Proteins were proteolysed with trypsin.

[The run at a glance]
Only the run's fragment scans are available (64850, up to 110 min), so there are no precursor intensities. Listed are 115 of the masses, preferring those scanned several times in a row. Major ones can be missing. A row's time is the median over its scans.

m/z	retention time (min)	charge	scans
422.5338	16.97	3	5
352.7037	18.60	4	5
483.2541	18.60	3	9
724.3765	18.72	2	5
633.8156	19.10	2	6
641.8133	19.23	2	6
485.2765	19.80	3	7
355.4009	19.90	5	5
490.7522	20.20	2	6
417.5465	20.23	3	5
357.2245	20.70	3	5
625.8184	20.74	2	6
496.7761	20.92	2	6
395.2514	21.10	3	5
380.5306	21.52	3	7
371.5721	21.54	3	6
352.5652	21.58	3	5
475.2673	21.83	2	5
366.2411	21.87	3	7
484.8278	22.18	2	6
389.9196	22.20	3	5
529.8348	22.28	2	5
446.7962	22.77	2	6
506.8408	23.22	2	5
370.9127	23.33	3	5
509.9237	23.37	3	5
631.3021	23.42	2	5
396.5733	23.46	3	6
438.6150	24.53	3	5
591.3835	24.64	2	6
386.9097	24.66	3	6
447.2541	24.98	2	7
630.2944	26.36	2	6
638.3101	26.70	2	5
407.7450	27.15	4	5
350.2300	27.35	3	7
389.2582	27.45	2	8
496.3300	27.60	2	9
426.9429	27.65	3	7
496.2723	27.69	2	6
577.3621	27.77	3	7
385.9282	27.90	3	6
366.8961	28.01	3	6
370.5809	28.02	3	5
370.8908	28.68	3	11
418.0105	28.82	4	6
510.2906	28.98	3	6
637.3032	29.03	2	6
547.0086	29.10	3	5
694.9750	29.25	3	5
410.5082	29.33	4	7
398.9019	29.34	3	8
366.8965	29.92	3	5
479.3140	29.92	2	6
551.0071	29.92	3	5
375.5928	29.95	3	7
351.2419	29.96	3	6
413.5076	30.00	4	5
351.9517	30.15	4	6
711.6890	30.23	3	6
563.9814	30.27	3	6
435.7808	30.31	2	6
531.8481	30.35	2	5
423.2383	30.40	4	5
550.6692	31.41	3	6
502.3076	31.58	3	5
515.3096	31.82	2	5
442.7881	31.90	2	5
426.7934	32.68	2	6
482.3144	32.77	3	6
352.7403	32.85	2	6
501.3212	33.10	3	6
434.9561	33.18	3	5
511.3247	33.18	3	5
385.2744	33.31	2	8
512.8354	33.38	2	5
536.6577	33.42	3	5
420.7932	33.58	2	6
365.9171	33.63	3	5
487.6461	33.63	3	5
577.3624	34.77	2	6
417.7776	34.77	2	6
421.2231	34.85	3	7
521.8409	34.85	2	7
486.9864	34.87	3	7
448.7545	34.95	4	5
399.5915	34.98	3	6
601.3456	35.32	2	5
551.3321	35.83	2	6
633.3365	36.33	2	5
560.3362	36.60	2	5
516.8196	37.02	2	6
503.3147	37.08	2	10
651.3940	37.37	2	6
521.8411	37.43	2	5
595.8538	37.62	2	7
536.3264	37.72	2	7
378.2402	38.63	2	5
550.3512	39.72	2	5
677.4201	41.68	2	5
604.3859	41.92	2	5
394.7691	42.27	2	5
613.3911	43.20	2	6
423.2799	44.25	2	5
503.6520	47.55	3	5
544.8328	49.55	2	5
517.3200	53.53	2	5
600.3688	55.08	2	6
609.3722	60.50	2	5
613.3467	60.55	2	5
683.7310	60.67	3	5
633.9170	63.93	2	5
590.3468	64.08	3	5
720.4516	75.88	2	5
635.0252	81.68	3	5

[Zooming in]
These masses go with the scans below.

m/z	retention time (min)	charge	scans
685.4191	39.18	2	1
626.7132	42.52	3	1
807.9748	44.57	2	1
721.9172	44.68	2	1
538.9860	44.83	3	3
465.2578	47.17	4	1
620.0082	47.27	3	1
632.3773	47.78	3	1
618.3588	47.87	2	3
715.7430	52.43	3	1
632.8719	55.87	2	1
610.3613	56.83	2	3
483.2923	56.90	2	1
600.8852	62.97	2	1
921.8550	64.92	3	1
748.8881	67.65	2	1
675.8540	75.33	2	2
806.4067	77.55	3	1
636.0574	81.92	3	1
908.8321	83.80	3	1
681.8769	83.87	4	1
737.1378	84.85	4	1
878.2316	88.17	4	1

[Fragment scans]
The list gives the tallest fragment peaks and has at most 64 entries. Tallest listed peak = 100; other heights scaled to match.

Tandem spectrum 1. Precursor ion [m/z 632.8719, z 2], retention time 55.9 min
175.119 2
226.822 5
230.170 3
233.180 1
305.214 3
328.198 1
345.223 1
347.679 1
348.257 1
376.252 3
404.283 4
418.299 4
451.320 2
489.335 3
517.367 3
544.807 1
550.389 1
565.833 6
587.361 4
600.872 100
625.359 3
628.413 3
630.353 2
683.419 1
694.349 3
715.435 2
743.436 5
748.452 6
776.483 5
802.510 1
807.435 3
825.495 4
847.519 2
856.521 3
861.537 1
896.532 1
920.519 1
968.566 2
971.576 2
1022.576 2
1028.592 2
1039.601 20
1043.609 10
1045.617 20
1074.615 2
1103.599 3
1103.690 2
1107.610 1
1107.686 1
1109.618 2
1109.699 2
Putative IDs: {"(+304.21)-AGGM(+15.99)GLILGR": "highly likely, 85%"}
Identified fragments:
- y1, 175.119
- cleaved tag, 305.214
- y3-NH3, 328.198
- y3, 345.223
- a1, 348.257
- b1, 376.252
- prec-CH4SO 2+, 600.872
- y6, 628.413
- b5-CH4SO, 630.353
- b5, 694.349
- b6-CH4SO, 743.436
- b6, 807.435
- y9-CH4SO, 825.495
- b7-CH4SO, 856.521
- b7, 920.519

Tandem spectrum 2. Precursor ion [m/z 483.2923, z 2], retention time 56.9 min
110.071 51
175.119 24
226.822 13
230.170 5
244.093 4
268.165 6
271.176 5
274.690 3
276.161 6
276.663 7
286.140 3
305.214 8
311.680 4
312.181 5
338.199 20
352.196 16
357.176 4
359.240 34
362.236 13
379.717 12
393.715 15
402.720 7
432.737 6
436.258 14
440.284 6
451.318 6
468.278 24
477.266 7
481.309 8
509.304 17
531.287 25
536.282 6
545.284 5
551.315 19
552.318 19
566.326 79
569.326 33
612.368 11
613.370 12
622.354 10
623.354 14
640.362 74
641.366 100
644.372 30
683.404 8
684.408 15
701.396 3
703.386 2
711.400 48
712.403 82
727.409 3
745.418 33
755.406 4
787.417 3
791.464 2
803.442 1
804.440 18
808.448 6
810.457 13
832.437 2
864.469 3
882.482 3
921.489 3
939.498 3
Putative IDs: no peptide assigned

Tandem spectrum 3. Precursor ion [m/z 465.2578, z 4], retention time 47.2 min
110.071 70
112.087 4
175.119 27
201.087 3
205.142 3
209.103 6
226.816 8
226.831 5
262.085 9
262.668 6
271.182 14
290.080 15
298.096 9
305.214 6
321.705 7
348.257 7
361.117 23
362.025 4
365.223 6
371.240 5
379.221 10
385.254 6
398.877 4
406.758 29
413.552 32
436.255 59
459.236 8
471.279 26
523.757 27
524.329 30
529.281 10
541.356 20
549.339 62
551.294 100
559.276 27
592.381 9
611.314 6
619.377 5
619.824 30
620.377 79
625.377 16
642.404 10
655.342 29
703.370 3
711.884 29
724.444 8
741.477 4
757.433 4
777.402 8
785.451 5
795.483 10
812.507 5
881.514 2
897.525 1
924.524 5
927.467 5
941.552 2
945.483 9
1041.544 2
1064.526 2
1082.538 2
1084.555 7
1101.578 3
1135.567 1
Putative IDs: {"(+304.21)-MLAHC(+57.02)EAVTPIRR": "almost certain, 99%"}
Identified fragments:
- immonium H, 110.071
- immonium R-NH3, 112.087
- y1, 175.119
- EA internal, 201.087
- AH internal, 209.103
- C(+57.02)E-CO internal, 262.085
- y4-NH3 2+, 262.668
- y4 2+, 271.182
- C(+57.02)E internal, 290.080
- HC(+57.02) internal, 298.096
- cleaved tag, 305.214
- y5 2+, 321.705
- C(+57.02)EA internal, 361.117
- y6 2+, 371.240
- b4 2+, 379.221
- y7 2+, 406.758
- y10 3+, 413.552
- b1, 436.255
- b5 2+, 459.236
- y8 2+, 471.279
- b6 2+, 523.757
- y4-NH3, 524.329
- y4, 541.356
- b2, 549.339
- y9 2+, 551.294
- b7 2+, 559.276
- a3, 592.381
- y10-NH3 2+, 611.314
- y10 2+, 619.824
- b3, 620.377
- y5-NH3, 625.377
- y5, 642.404
- y11 2+, 655.342
- y12-NH3 2+, 703.370
- y12 2+, 711.884
- y6-NH3, 724.444
- y6, 741.477
- b4, 757.433
- y7-NH3, 795.483
- y7, 812.507
- y8-NH3, 924.524
- y8, 941.552
- y9-NH3, 1084.555
- y9, 1101.578

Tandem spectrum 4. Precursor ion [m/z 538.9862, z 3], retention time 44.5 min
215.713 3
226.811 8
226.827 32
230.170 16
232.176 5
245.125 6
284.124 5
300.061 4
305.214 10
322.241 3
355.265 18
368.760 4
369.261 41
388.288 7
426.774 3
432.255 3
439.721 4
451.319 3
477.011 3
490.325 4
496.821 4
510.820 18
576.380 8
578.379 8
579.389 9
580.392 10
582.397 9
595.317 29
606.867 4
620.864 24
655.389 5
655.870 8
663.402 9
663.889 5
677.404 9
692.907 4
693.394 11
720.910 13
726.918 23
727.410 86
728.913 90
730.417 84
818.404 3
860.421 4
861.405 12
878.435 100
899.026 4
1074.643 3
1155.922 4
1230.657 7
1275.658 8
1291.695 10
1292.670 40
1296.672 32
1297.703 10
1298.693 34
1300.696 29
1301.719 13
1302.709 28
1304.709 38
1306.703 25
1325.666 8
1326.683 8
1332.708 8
Putative IDs: {"(+304.21)-K(+304.21)PGEYGLSR": "almost certain, 99%"}
Identified fragments:
- y2-NH3, 245.125
- PGE internal, 284.124
- cleaved tag, 305.214
- b1 2+, 369.261
- y4, 432.255
- y8 2+, 439.721
- b4 2+, 510.820
- y5, 595.317
- b6 2+, 620.864
- b7 2+, 677.404
- y8-H2O, 860.421
- y8-NH3, 861.405
- y8, 878.435

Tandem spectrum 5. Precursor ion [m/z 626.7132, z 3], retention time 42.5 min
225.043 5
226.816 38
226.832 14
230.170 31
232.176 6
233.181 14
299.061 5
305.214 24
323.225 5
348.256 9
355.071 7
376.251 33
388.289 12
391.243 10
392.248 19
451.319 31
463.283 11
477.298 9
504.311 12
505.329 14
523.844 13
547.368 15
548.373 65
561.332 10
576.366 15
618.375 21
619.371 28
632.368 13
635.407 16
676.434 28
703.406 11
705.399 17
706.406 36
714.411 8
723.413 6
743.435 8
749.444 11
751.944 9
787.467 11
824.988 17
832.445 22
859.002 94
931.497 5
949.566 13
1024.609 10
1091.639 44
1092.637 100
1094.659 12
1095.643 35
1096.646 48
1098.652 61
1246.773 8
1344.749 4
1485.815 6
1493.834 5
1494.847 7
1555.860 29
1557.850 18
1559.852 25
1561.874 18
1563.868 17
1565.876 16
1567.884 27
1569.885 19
Putative IDs: {"(+304.21)-AQGAAEYK(+304.21)K(+304.21)": "almost certain, 99%"}
Identified fragments:
- cleaved tag, 305.214
- a1, 348.256
- b1, 376.251
- y1, 451.319
- b2, 504.311
- y3 2+, 523.844
- b3, 561.332
- b4, 632.368
- b5, 703.406
- b8-H2O 2+, 705.399
- b8 2+, 714.411
- y8-NH3 2+, 743.435
- y8 2+, 751.944
- b6, 832.445
- y5, 1246.773

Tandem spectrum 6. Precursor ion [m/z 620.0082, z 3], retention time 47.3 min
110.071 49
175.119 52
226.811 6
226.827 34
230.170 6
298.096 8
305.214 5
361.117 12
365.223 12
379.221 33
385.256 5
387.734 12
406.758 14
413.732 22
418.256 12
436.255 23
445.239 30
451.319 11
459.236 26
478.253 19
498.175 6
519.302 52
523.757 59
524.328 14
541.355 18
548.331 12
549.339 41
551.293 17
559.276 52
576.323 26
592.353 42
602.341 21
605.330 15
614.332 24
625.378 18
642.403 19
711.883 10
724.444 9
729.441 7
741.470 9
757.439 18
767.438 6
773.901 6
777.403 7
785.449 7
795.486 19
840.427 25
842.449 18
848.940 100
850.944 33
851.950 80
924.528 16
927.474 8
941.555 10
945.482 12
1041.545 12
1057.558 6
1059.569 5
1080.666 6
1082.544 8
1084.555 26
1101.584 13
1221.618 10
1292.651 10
Same neutral mass as scan 3, in a different charge state and at about the same time. Recurring here: that scan's y4, y5, y6, y7 2+, y8, y9, y9 2+ and y12 2+.
Putative IDs: {"(+304.21)-MLAHC(+57.02)EAVTPIRR": "almost certain, 99%"}
Identified fragments:
- immonium H, 110.071
- y1, 175.119
- HC(+57.02) internal, 298.096
- cleaved tag, 305.214
- C(+57.02)EA internal, 361.117
- b4 2+, 379.221
- y7 2+, 406.758
- b1, 436.255
- b5 2+, 459.236
- AHC(+57.02)E internal, 498.175
- b6 2+, 523.757
- y4-NH3, 524.328
- y4, 541.355
- b2, 549.339
- y9 2+, 551.293
- b7 2+, 559.276
- prec-NH3 3+, 614.332
- y5-NH3, 625.378
- y5, 642.403
- y12 2+, 711.883
- y6-NH3, 724.444
- a4, 729.441
- y6, 741.470
- b4, 757.439
- y7-NH3, 795.486
- b12 2+, 842.449
- y8-NH3, 924.528
- y8, 941.555
- y9-NH3, 1084.555
- y9, 1101.584
- y10-NH3, 1221.618
- y11-NH3, 1292.651

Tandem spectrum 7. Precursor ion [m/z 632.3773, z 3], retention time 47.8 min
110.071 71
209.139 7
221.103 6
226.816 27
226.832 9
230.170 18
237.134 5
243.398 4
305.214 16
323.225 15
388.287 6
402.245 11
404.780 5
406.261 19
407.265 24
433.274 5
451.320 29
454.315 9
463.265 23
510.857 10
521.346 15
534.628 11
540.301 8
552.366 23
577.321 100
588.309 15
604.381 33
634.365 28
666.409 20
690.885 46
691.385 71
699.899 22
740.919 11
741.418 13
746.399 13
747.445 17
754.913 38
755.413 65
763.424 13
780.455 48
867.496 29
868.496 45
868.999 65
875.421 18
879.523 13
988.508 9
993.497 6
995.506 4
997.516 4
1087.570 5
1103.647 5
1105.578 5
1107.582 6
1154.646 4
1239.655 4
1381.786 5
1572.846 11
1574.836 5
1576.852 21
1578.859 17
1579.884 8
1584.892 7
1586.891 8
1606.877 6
Putative IDs: {"(+304.21)-AK(+304.21)VISAEGEVQR": "highly likely, 90%"}
Identified fragments:
- cleaved tag, 305.214
- y3, 402.245
- b2 2+, 404.780
- b3 2+, 454.315
- b4 2+, 510.857
- y5, 588.309
- b9 2+, 747.445
- y8, 875.421
- y9, 988.508
- y10, 1087.570

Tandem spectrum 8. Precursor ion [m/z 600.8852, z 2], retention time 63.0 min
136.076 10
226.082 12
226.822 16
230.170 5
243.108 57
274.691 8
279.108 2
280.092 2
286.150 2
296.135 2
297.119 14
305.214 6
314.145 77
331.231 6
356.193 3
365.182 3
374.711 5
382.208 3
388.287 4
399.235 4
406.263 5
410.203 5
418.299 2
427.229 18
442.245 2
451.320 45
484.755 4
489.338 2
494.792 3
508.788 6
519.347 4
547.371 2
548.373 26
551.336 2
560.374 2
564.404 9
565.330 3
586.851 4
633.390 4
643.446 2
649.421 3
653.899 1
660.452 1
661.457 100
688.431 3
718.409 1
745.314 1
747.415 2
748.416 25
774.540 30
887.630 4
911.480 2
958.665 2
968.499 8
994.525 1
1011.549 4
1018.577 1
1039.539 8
Putative IDs: {"NQAILPLK(+304.21)": "almost certain, 99%"}
Identified fragments:
- b2-NH3, 226.082
- b2, 243.108
- a3, 286.150
- b3-H2O, 296.135
- b3-NH3, 297.119
- cleaved tag, 305.214
- b3, 314.145
- a4, 399.235
- b4-NH3, 410.203
- b4, 427.229
- y1, 451.320
- y2-NH3, 547.371
- y2, 564.404
- y3-H2O, 643.446
- y3, 661.457
- y4, 774.540
- y5, 887.630
- y6, 958.665

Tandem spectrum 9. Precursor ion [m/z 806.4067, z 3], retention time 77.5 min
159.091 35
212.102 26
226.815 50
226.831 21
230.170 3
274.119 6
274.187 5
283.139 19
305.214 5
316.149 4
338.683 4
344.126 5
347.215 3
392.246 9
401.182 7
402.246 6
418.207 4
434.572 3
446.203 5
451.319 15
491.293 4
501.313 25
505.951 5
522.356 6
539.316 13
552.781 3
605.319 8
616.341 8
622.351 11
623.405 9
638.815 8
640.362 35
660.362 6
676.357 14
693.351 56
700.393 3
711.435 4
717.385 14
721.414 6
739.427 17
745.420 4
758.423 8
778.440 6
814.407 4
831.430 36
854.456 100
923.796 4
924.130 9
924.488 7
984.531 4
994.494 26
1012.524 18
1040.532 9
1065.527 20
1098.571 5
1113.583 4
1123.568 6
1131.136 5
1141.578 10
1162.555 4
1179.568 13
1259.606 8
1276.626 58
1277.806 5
Putative IDs: {"(+304.21)-SFTVDWTPNAYNTDVQVR": "almost certain, 99%"}
Identified fragments:
- immonium W, 159.091
- PN internal, 212.102
- y2, 274.187
- PNA internal, 283.139
- cleaved tag, 305.214
- TVD internal, 316.149
- b1, 392.246
- VDW internal, 401.182
- y3, 402.246
- PNAY internal, 446.203
- y4, 501.313
- b2, 539.316
- y5, 616.341
- b3-H2O, 622.351
- y11 2+, 638.815
- b3, 640.362
- a4, 711.435
- y6, 717.385
- b4-H2O, 721.414
- b4, 739.427
- y7-NH3, 814.407
- y7, 831.430
- b5, 854.456
- y8, 994.494
- b6, 1040.532
- y9, 1065.527
- a7, 1113.583
- b7-H2O, 1123.568
- b7, 1141.578
- y10-NH3, 1162.555
- y10, 1179.568
- y11-NH3, 1259.606
- y11, 1276.626

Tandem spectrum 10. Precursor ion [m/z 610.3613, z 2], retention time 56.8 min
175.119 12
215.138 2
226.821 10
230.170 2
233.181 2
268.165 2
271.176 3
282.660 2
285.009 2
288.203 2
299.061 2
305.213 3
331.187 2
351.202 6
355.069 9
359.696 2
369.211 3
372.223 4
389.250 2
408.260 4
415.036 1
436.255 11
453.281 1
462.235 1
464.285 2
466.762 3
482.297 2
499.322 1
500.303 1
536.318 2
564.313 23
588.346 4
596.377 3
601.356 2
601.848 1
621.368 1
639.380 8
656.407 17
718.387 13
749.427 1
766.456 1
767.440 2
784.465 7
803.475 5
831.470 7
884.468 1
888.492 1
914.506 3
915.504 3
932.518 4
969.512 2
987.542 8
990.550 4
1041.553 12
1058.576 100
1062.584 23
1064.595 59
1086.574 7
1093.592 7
Putative IDs: {"(+304.21)-MQPGITLR": "almost certain, 99%"}
Identified fragments:
- y1, 175.119
- PGI internal, 268.165
- y2-NH3, 271.176
- y2, 288.203
- cleaved tag, 305.213
- PGIT internal, 369.211
- y3-NH3, 372.223
- y3, 389.250
- a1, 408.260
- b1, 436.255
- PGITL internal, 482.297
- a2, 536.318
- b2, 564.313
- prec-H2O 2+, 601.356
- prec-NH3 2+, 601.848
- y6-NH3, 639.380
- y6, 656.407
- b4, 718.387
- y7-H2O, 766.456
- y7-NH3, 767.440
- y7, 784.465
- a5, 803.475
- b5, 831.470
- b6-H2O, 914.506
- b6-H2O isotope, 915.504
- b6, 932.518

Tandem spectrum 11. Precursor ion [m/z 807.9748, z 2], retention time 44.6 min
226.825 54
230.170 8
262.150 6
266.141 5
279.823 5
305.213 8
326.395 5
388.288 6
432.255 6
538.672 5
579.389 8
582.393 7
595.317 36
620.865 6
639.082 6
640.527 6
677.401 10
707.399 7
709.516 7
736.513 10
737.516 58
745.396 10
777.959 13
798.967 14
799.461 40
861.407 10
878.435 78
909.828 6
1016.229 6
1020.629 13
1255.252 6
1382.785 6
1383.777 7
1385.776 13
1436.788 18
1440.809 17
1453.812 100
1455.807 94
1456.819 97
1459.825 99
Same neutral mass as scan 4, in a different charge state and at about the same time. Shared peaks include scan 4's b6 2+, b7 2+, y4, y5 and y8.
Putative IDs: {"(+304.21)-K(+304.21)PGEYGLSR": "almost certain, 99%"}
Identified fragments:
- y2, 262.150
- cleaved tag, 305.213
- y4, 432.255
- y5, 595.317
- b6 2+, 620.865
- b7 2+, 677.401
- a1, 709.516
- b1, 737.516
- prec-H2O 2+, 798.967
- prec-NH3 2+, 799.461
- y8-NH3, 861.407
- y8, 878.435
- b4, 1020.629
- b8, 1440.809

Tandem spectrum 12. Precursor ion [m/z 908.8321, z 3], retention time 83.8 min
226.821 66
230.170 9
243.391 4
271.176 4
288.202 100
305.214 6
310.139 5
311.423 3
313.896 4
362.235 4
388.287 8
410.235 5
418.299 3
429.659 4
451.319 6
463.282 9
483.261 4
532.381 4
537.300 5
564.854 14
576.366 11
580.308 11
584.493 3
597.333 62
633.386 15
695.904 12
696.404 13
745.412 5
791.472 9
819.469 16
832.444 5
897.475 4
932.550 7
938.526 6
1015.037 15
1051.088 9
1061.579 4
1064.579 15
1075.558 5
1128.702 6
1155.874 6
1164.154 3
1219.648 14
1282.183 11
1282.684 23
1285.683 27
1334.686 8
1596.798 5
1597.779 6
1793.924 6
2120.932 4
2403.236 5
Putative IDs: {"(+304.21)-GTLGWIETGDFDK(+304.21)VPPDLR": "almost certain, 99%"}
Identified fragments:
- y2-NH3, 271.176
- y2, 288.202
- cleaved tag, 305.214
- PPD internal, 310.139
- b1, 362.235
- b2, 463.282
- y7 2+, 564.854
- b3, 576.366
- y5-NH3, 580.308
- y5, 597.333
- b4, 633.386
- y9 2+, 695.904
- y6, 696.404
- a5, 791.472
- b5, 819.469
- y12 2+, 832.444
- b6, 932.550
- b13 2+, 1015.037
- b14 2+, 1064.579
- y7, 1128.702
- b9, 1219.648
- b10, 1334.686

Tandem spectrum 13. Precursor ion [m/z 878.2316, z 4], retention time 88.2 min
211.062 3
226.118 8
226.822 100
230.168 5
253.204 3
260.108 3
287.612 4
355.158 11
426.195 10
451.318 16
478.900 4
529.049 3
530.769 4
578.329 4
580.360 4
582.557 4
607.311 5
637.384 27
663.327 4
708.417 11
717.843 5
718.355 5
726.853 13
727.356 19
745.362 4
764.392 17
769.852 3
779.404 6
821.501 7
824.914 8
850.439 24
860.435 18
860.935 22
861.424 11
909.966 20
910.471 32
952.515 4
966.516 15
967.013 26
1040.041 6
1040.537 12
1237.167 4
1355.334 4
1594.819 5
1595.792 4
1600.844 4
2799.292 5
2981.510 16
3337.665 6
Putative IDs: {"(+304.21)-EVFDHQYTQPVAVIFPQEAALLAGEK(+304.21) as its M+1 isotope": "highly likely, 90%"}
Identified fragments:
- PQE internal, 355.158
- PQEA internal, 426.195
- y1, 451.318
- b6 2+, 530.769
- y2, 580.360
- y3, 637.384
- y4, 708.417
- b9-H2O 2+, 717.843
- b9 2+, 726.853
- b9 2+ isotope, 727.356
- y5, 821.501
- b11 2+, 824.914
- b12 2+, 860.435
- b12 2+ isotope, 860.935
- b13 2+, 909.966
- b13 2+ isotope, 910.471
- b14 2+, 966.516
- b14 2+ isotope, 967.013
- b15 2+, 1040.041
- b15 2+ isotope, 1040.537

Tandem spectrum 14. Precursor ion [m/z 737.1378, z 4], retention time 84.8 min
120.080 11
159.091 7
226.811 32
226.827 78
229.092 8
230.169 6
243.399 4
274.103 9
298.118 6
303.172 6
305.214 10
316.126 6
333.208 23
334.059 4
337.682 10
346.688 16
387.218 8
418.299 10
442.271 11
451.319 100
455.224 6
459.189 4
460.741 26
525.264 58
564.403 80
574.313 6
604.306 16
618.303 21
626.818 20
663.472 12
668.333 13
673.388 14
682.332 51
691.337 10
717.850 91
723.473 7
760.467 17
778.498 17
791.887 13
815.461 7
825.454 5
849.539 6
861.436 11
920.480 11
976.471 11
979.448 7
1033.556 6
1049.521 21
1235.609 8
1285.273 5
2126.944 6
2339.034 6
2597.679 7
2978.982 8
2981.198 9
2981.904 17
Putative IDs: {"(+304.21)-HYSVEEWQAFINNSSADVLK(+304.21)": "almost certain, 99%"}
Identified fragments:
- immonium F, 120.080
- immonium W, 159.091
- NN internal, 229.092
- SAD internal, 274.103
- EW-H2O internal, 298.118
- b2 2+, 303.172
- cleaved tag, 305.214
- EW internal, 316.126
- b3-H2O 2+, 337.682
- b3 2+, 346.688
- b4-H2O 2+, 387.218
- b1, 442.271
- y1, 451.319
- b5 2+, 460.741
- b6 2+, 525.264
- y2, 564.403
- b7 2+, 618.303
- y19 4+, 626.818
- y3, 663.472
- b8 2+, 682.332
- b9 2+, 717.850
- y4, 778.498
- y5, 849.539
- b5, 920.480
- b6, 1049.521
- b7, 1235.609

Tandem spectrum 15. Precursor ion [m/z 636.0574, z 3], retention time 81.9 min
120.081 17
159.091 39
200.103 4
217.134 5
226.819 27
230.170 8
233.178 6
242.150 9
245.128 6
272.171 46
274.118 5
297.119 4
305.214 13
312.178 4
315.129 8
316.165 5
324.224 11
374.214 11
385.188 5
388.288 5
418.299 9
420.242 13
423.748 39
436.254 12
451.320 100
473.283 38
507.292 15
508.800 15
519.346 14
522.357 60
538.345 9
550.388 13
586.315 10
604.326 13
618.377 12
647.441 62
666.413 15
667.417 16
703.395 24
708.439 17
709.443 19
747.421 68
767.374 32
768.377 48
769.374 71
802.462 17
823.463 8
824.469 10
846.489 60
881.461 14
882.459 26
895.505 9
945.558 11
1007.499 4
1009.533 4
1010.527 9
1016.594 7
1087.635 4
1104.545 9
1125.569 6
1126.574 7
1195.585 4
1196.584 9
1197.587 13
Putative IDs: {"(+304.21)-ELAEVVAAATPVK(+304.21)": "almost certain, 98%"}
Identified fragments:
- VAA internal, 242.150
- cleaved tag, 305.214
- y3 2+, 324.224
- y1, 451.320
- a2, 519.346
- y2, 550.388
- b3, 618.377
- y3, 647.441
- b4, 747.421
- b5, 846.489
- b6, 945.558
- b7, 1016.594
- b8, 1087.635

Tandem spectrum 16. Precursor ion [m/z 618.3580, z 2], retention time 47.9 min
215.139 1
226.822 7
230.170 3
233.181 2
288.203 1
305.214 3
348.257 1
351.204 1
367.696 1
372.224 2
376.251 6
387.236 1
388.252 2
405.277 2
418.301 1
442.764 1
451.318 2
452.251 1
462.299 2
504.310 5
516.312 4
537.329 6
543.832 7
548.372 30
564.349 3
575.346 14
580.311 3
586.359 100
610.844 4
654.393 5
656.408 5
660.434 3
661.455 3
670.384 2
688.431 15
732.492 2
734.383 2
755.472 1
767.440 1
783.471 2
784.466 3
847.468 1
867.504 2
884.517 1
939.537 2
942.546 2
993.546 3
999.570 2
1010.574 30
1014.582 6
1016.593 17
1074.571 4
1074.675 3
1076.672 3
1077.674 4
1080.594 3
Relative to scan 10, the neutral mass is about 15.99 Da heavier. The peaks in common include scan 10's y2, y6 and y7. Moved by the same mass: scan 10's b1 to 452.251, b2 to 580.311, b4 to 734.383, b5 to 847.468.
Putative IDs: {"(+304.21)-M(+15.99)QPGITLR": "highly likely, 90%"}
Identified fragments:
- y2, 288.203
- cleaved tag, 305.214
- y3-NH3, 372.224
- b1, 452.251
- b2-CH4SO, 516.312
- b2, 580.311
- prec-CH4SO 2+, 586.359
- y6, 656.408
- b4-CH4SO, 670.384
- b4, 734.383
- y7-NH3, 767.440
- b5-CH4SO, 783.471
- y7, 784.466
- b5, 847.468
- b6-CH4SO, 884.517

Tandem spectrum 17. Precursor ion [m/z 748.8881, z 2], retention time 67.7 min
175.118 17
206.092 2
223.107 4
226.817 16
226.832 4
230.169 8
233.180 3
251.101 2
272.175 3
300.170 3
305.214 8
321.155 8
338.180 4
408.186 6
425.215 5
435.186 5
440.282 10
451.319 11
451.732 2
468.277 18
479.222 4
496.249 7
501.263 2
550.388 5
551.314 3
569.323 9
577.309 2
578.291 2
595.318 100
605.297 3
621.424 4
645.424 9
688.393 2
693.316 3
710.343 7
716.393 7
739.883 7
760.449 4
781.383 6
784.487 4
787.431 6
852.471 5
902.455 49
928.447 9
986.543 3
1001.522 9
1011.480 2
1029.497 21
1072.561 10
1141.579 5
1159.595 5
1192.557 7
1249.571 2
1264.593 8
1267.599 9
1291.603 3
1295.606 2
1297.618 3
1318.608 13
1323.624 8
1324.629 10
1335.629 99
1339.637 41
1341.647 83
Putative IDs: {"(+304.21)-YTFADVASYR": "almost certain, 99%"}
Identified fragments:
- y1, 175.118
- SY-CO internal, 223.107
- SY internal, 251.101
- cleaved tag, 305.214
- y2-NH3, 321.155
- y2, 338.180
- y3-NH3, 408.186
- y3, 425.215
- TFAD internal, 435.186
- a1, 440.282
- b1, 468.277
- y4-NH3, 479.222
- y4, 496.249
- b2-H2O, 551.314
- b2, 569.323
- y5-H2O, 577.309
- y5-NH3, 578.291
- y5, 595.318
- a3, 688.393
- y6-NH3, 693.316
- y6, 710.343
- b3, 716.393
- prec-H2O 2+, 739.883
- y7, 781.383
- b4, 787.431
- b5, 902.455
- y8, 928.447
- b6, 1001.522
- y9-H2O, 1011.480
- y9, 1029.497
- b7, 1072.561
- b8-H2O, 1141.579
- b8, 1159.595

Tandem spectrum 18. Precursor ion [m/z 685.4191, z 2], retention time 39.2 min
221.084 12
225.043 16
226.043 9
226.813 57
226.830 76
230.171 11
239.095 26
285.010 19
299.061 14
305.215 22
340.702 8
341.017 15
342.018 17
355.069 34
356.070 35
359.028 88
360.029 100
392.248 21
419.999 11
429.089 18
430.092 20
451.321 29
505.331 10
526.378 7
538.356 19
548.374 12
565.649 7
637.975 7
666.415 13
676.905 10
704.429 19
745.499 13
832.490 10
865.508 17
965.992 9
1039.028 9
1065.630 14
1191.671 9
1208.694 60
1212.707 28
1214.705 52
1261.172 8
Putative IDs: {"(+304.21)-SIAQQSK(+304.21)": "almost certain, 98%"}
Identified fragments:
- cleaved tag, 305.215
- b1, 392.248
- y1, 451.321
- b2, 505.331
- y2, 538.356
- a3, 548.374
- y3, 666.415
- prec-NH3 2+, 676.905
- b4, 704.429
- b5, 832.490
- y5, 865.508

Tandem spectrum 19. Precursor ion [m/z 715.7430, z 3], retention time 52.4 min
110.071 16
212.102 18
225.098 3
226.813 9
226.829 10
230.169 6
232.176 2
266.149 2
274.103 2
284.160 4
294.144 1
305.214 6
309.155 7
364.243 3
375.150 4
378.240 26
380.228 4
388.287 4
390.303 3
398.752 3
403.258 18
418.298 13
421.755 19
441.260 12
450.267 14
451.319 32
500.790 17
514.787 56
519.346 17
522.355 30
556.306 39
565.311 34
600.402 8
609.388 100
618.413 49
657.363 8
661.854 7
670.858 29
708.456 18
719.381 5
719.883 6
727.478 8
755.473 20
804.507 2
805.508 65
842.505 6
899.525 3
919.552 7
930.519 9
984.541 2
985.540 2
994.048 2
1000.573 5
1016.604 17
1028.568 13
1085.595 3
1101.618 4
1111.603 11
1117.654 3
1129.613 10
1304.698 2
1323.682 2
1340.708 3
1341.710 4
Putative IDs: {"(+304.21)-ITVHSGETPNPVSAK(+304.21)": "almost certain, 99%"}
Identified fragments:
- immonium H, 110.071
- PN internal, 212.102
- HS internal, 225.098
- PVS-H2O internal, 266.149
- SGE internal, 274.103
- PVS internal, 284.160
- cleaved tag, 305.214
- PNP internal, 309.155
- SGET internal, 375.150
- b4 2+, 378.240
- a1, 390.303
- y5 2+, 403.258
- b1, 418.298
- b5 2+, 421.755
- b6-H2O 2+, 441.260
- b6 2+, 450.267
- y1, 451.319
- b7 2+, 514.787
- b2, 519.346
- y2, 522.355
- b8-H2O 2+, 556.306
- b8 2+, 565.311
- b3-H2O, 600.402
- y3, 609.388
- b3, 618.413
- b10-H2O 2+, 661.854
- b10 2+, 670.858
- y4, 708.456
- b11 2+, 719.381
- b11 2+ isotope, 719.883
- a4, 727.478
- b4, 755.473
- y5, 805.508
- b5, 842.505
- b6, 899.525
- y6, 919.552
- a7, 1000.573
- y7, 1016.604
- b7, 1028.568
- a8, 1101.618
- b8-H2O, 1111.603
- y8, 1117.654
- b8, 1129.613
- b10-NH3, 1323.682
- b10, 1340.708
- b10 isotope, 1341.710

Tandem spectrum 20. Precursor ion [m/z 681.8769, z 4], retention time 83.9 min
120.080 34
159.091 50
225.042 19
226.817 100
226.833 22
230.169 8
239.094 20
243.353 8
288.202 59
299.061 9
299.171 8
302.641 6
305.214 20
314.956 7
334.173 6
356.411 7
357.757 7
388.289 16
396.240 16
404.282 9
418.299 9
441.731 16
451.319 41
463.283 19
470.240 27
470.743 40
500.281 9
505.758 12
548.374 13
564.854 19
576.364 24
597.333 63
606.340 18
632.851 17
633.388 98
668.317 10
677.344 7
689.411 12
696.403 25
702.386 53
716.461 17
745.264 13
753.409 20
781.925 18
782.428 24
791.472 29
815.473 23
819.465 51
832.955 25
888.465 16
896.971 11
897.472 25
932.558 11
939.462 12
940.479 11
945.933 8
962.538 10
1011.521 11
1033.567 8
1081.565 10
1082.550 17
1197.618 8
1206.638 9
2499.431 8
The same neutral mass as scan 12, in a different charge state and at about the same time. Shared peaks include that scan's b3, b4, b5, b6, y2, y5, y6 and y7 2+.
Putative IDs: {"(+304.21)-GTLGWIETGDFDK(+304.21)VPPDLR": "almost certain, 99%"}
Identified fragments:
- immonium F, 120.080
- immonium W, 159.091
- y2, 288.202
- y5 2+, 299.171
- cleaved tag, 305.214
- b2, 463.283
- y4, 500.281
- a3, 548.374
- y7 2+, 564.854
- b3, 576.364
- y5, 597.333
- b4, 633.388
- y6, 696.403
- y10 2+, 753.409
- y11 2+, 781.925
- y11 2+ isotope, 782.428
- a5, 791.472
- b5, 819.465
- y13-NH3 2+, 888.465
- y13 2+, 896.971
- b6, 932.558

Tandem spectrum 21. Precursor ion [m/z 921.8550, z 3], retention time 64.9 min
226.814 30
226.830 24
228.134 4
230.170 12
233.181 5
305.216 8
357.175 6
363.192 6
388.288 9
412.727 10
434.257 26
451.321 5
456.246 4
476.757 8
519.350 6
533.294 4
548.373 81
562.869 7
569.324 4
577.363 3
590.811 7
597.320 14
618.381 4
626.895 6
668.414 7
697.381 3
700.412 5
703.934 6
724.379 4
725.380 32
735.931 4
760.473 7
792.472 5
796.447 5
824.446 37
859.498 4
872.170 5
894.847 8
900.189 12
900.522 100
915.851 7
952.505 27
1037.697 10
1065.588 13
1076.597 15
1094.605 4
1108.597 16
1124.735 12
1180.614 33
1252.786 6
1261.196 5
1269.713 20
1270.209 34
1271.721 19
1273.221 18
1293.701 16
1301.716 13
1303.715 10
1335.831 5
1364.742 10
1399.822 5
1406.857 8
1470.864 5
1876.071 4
Putative IDs: {"(+304.21)-EYQVQLDIAM(+15.99)QSGK(+304.21)PK(+304.21)": "almost certain, 99%"}
Identified fragments:
- QV internal, 228.134
- cleaved tag, 305.216
- QLD internal, 357.175
- b1, 434.257
- y1, 451.321
- VQLD internal, 456.246
- y4 2+, 519.350
- y2, 548.373
- y5 2+, 562.869
- a2, 569.324
- SGK(+304.21) internal, 577.363
- b2, 597.320
- y6-NH3 2+, 618.381
- y6 2+, 626.895
- y7-CH4SO 2+, 668.414
- a3, 697.381
- y7 2+, 700.412
- y8-CH4SO 2+, 703.934
- b3, 725.380
- y8 2+, 735.931
- y9-CH4SO 2+, 760.473
- y9 2+, 792.472
- a4, 796.447
- b4, 824.446
- prec-CH4SO 3+, 900.522
- prec-H2O 3+, 915.851
- b5, 952.505
- y4, 1037.697
- b6, 1065.588
- b14 2+, 1108.597
- y5, 1124.735
- b7, 1180.614
- y6, 1252.786
- b8, 1293.701
- y7-CH4SO, 1335.831
- b9, 1364.742
- y7, 1399.822
- y8-CH4SO, 1406.857
- y8, 1470.864

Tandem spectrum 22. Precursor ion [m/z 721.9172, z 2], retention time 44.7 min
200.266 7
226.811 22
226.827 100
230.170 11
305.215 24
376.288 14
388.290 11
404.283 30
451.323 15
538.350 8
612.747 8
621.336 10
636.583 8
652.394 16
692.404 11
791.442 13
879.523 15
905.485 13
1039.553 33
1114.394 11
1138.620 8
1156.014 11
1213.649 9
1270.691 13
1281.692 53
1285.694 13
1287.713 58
Putative IDs: {"(+304.21)-VC(+57.02)GVANSK(+304.21)": "almost certain, 99%"}
Identified fragments:
- cleaved tag, 305.215
- a1, 376.288
- b1, 404.283
- y1, 451.323
- y2, 538.350
- b3, 621.336
- y3, 652.394
- b5, 791.442
- y6, 879.523
- b6, 905.485
- y7, 1039.553

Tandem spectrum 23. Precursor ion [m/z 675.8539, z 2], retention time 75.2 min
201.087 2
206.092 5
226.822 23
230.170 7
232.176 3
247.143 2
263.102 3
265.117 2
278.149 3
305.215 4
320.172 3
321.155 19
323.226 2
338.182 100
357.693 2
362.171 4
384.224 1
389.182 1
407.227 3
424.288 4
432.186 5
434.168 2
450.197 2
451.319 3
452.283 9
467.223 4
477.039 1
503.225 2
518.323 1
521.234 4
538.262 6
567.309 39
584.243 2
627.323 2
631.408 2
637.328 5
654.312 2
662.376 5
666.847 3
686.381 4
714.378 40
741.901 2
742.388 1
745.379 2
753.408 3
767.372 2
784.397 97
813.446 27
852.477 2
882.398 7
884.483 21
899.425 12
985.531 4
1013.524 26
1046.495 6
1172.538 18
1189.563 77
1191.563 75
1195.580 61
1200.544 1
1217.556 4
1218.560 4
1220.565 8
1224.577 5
Putative IDs: {"(+304.21)-FDFVAEYR": "almost certain, 99%"}
Identified fragments:
- AE internal, 201.087
- FV internal, 247.143
- DF internal, 263.102
- cleaved tag, 305.215
- y2-H2O, 320.172
- y2-NH3, 321.155
- y2, 338.182
- DFV internal, 362.171
- a1, 424.288
- y3-NH3, 450.197
- b1, 452.283
- y3, 467.223
- y4-NH3, 521.234
- y4, 538.262
- b2, 567.309
- y5, 637.328
- prec-H2O 2+, 666.847
- a3, 686.381
- b3, 714.378
- y6-NH3, 767.372
- y6, 784.397
- b4, 813.446
- y7-NH3, 882.398
- b5, 884.483
- y7, 899.425
- a6, 985.531
- b6, 1013.524

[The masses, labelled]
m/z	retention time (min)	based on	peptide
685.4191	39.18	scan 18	(+304.21)-SIAQQSK(+304.21)
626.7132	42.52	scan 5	(+304.21)-AQGAAEYK(+304.21)K(+304.21)
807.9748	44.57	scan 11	(+304.21)-K(+304.21)PGEYGLSR
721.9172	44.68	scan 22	(+304.21)-VC(+57.02)GVANSK(+304.21)
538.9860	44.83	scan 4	(+304.21)-K(+304.21)PGEYGLSR
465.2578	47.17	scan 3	(+304.21)-MLAHC(+57.02)EAVTPIRR
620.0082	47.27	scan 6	(+304.21)-MLAHC(+57.02)EAVTPIRR
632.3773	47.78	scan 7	(+304.21)-AK(+304.21)VISAEGEVQR
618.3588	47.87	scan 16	(+304.21)-M(+15.99)QPGITLR
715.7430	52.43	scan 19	(+304.21)-ITVHSGETPNPVSAK(+304.21)
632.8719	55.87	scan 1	(+304.21)-AGGM(+15.99)GLILGR
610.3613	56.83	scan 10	(+304.21)-MQPGITLR
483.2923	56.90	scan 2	unknown
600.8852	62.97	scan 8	NQAILPLK(+304.21)
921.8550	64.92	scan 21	(+304.21)-EYQVQLDIAM(+15.99)QSGK(+304.21)PK(+304.21)
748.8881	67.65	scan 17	(+304.21)-YTFADVASYR
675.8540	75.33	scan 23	(+304.21)-FDFVAEYR
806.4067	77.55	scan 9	(+304.21)-SFTVDWTPNAYNTDVQVR
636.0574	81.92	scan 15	(+304.21)-ELAEVVAAATPVK(+304.21)
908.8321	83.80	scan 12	(+304.21)-GTLGWIETGDFDK(+304.21)VPPDLR
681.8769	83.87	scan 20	(+304.21)-GTLGWIETGDFDK(+304.21)VPPDLR
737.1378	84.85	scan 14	(+304.21)-HYSVEEWQAFINNSSADVLK(+304.21)
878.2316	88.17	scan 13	(+304.21)-EVFDHQYTQPVAVIFPQEAALLAGEK(+304.21) as its M+1 isotope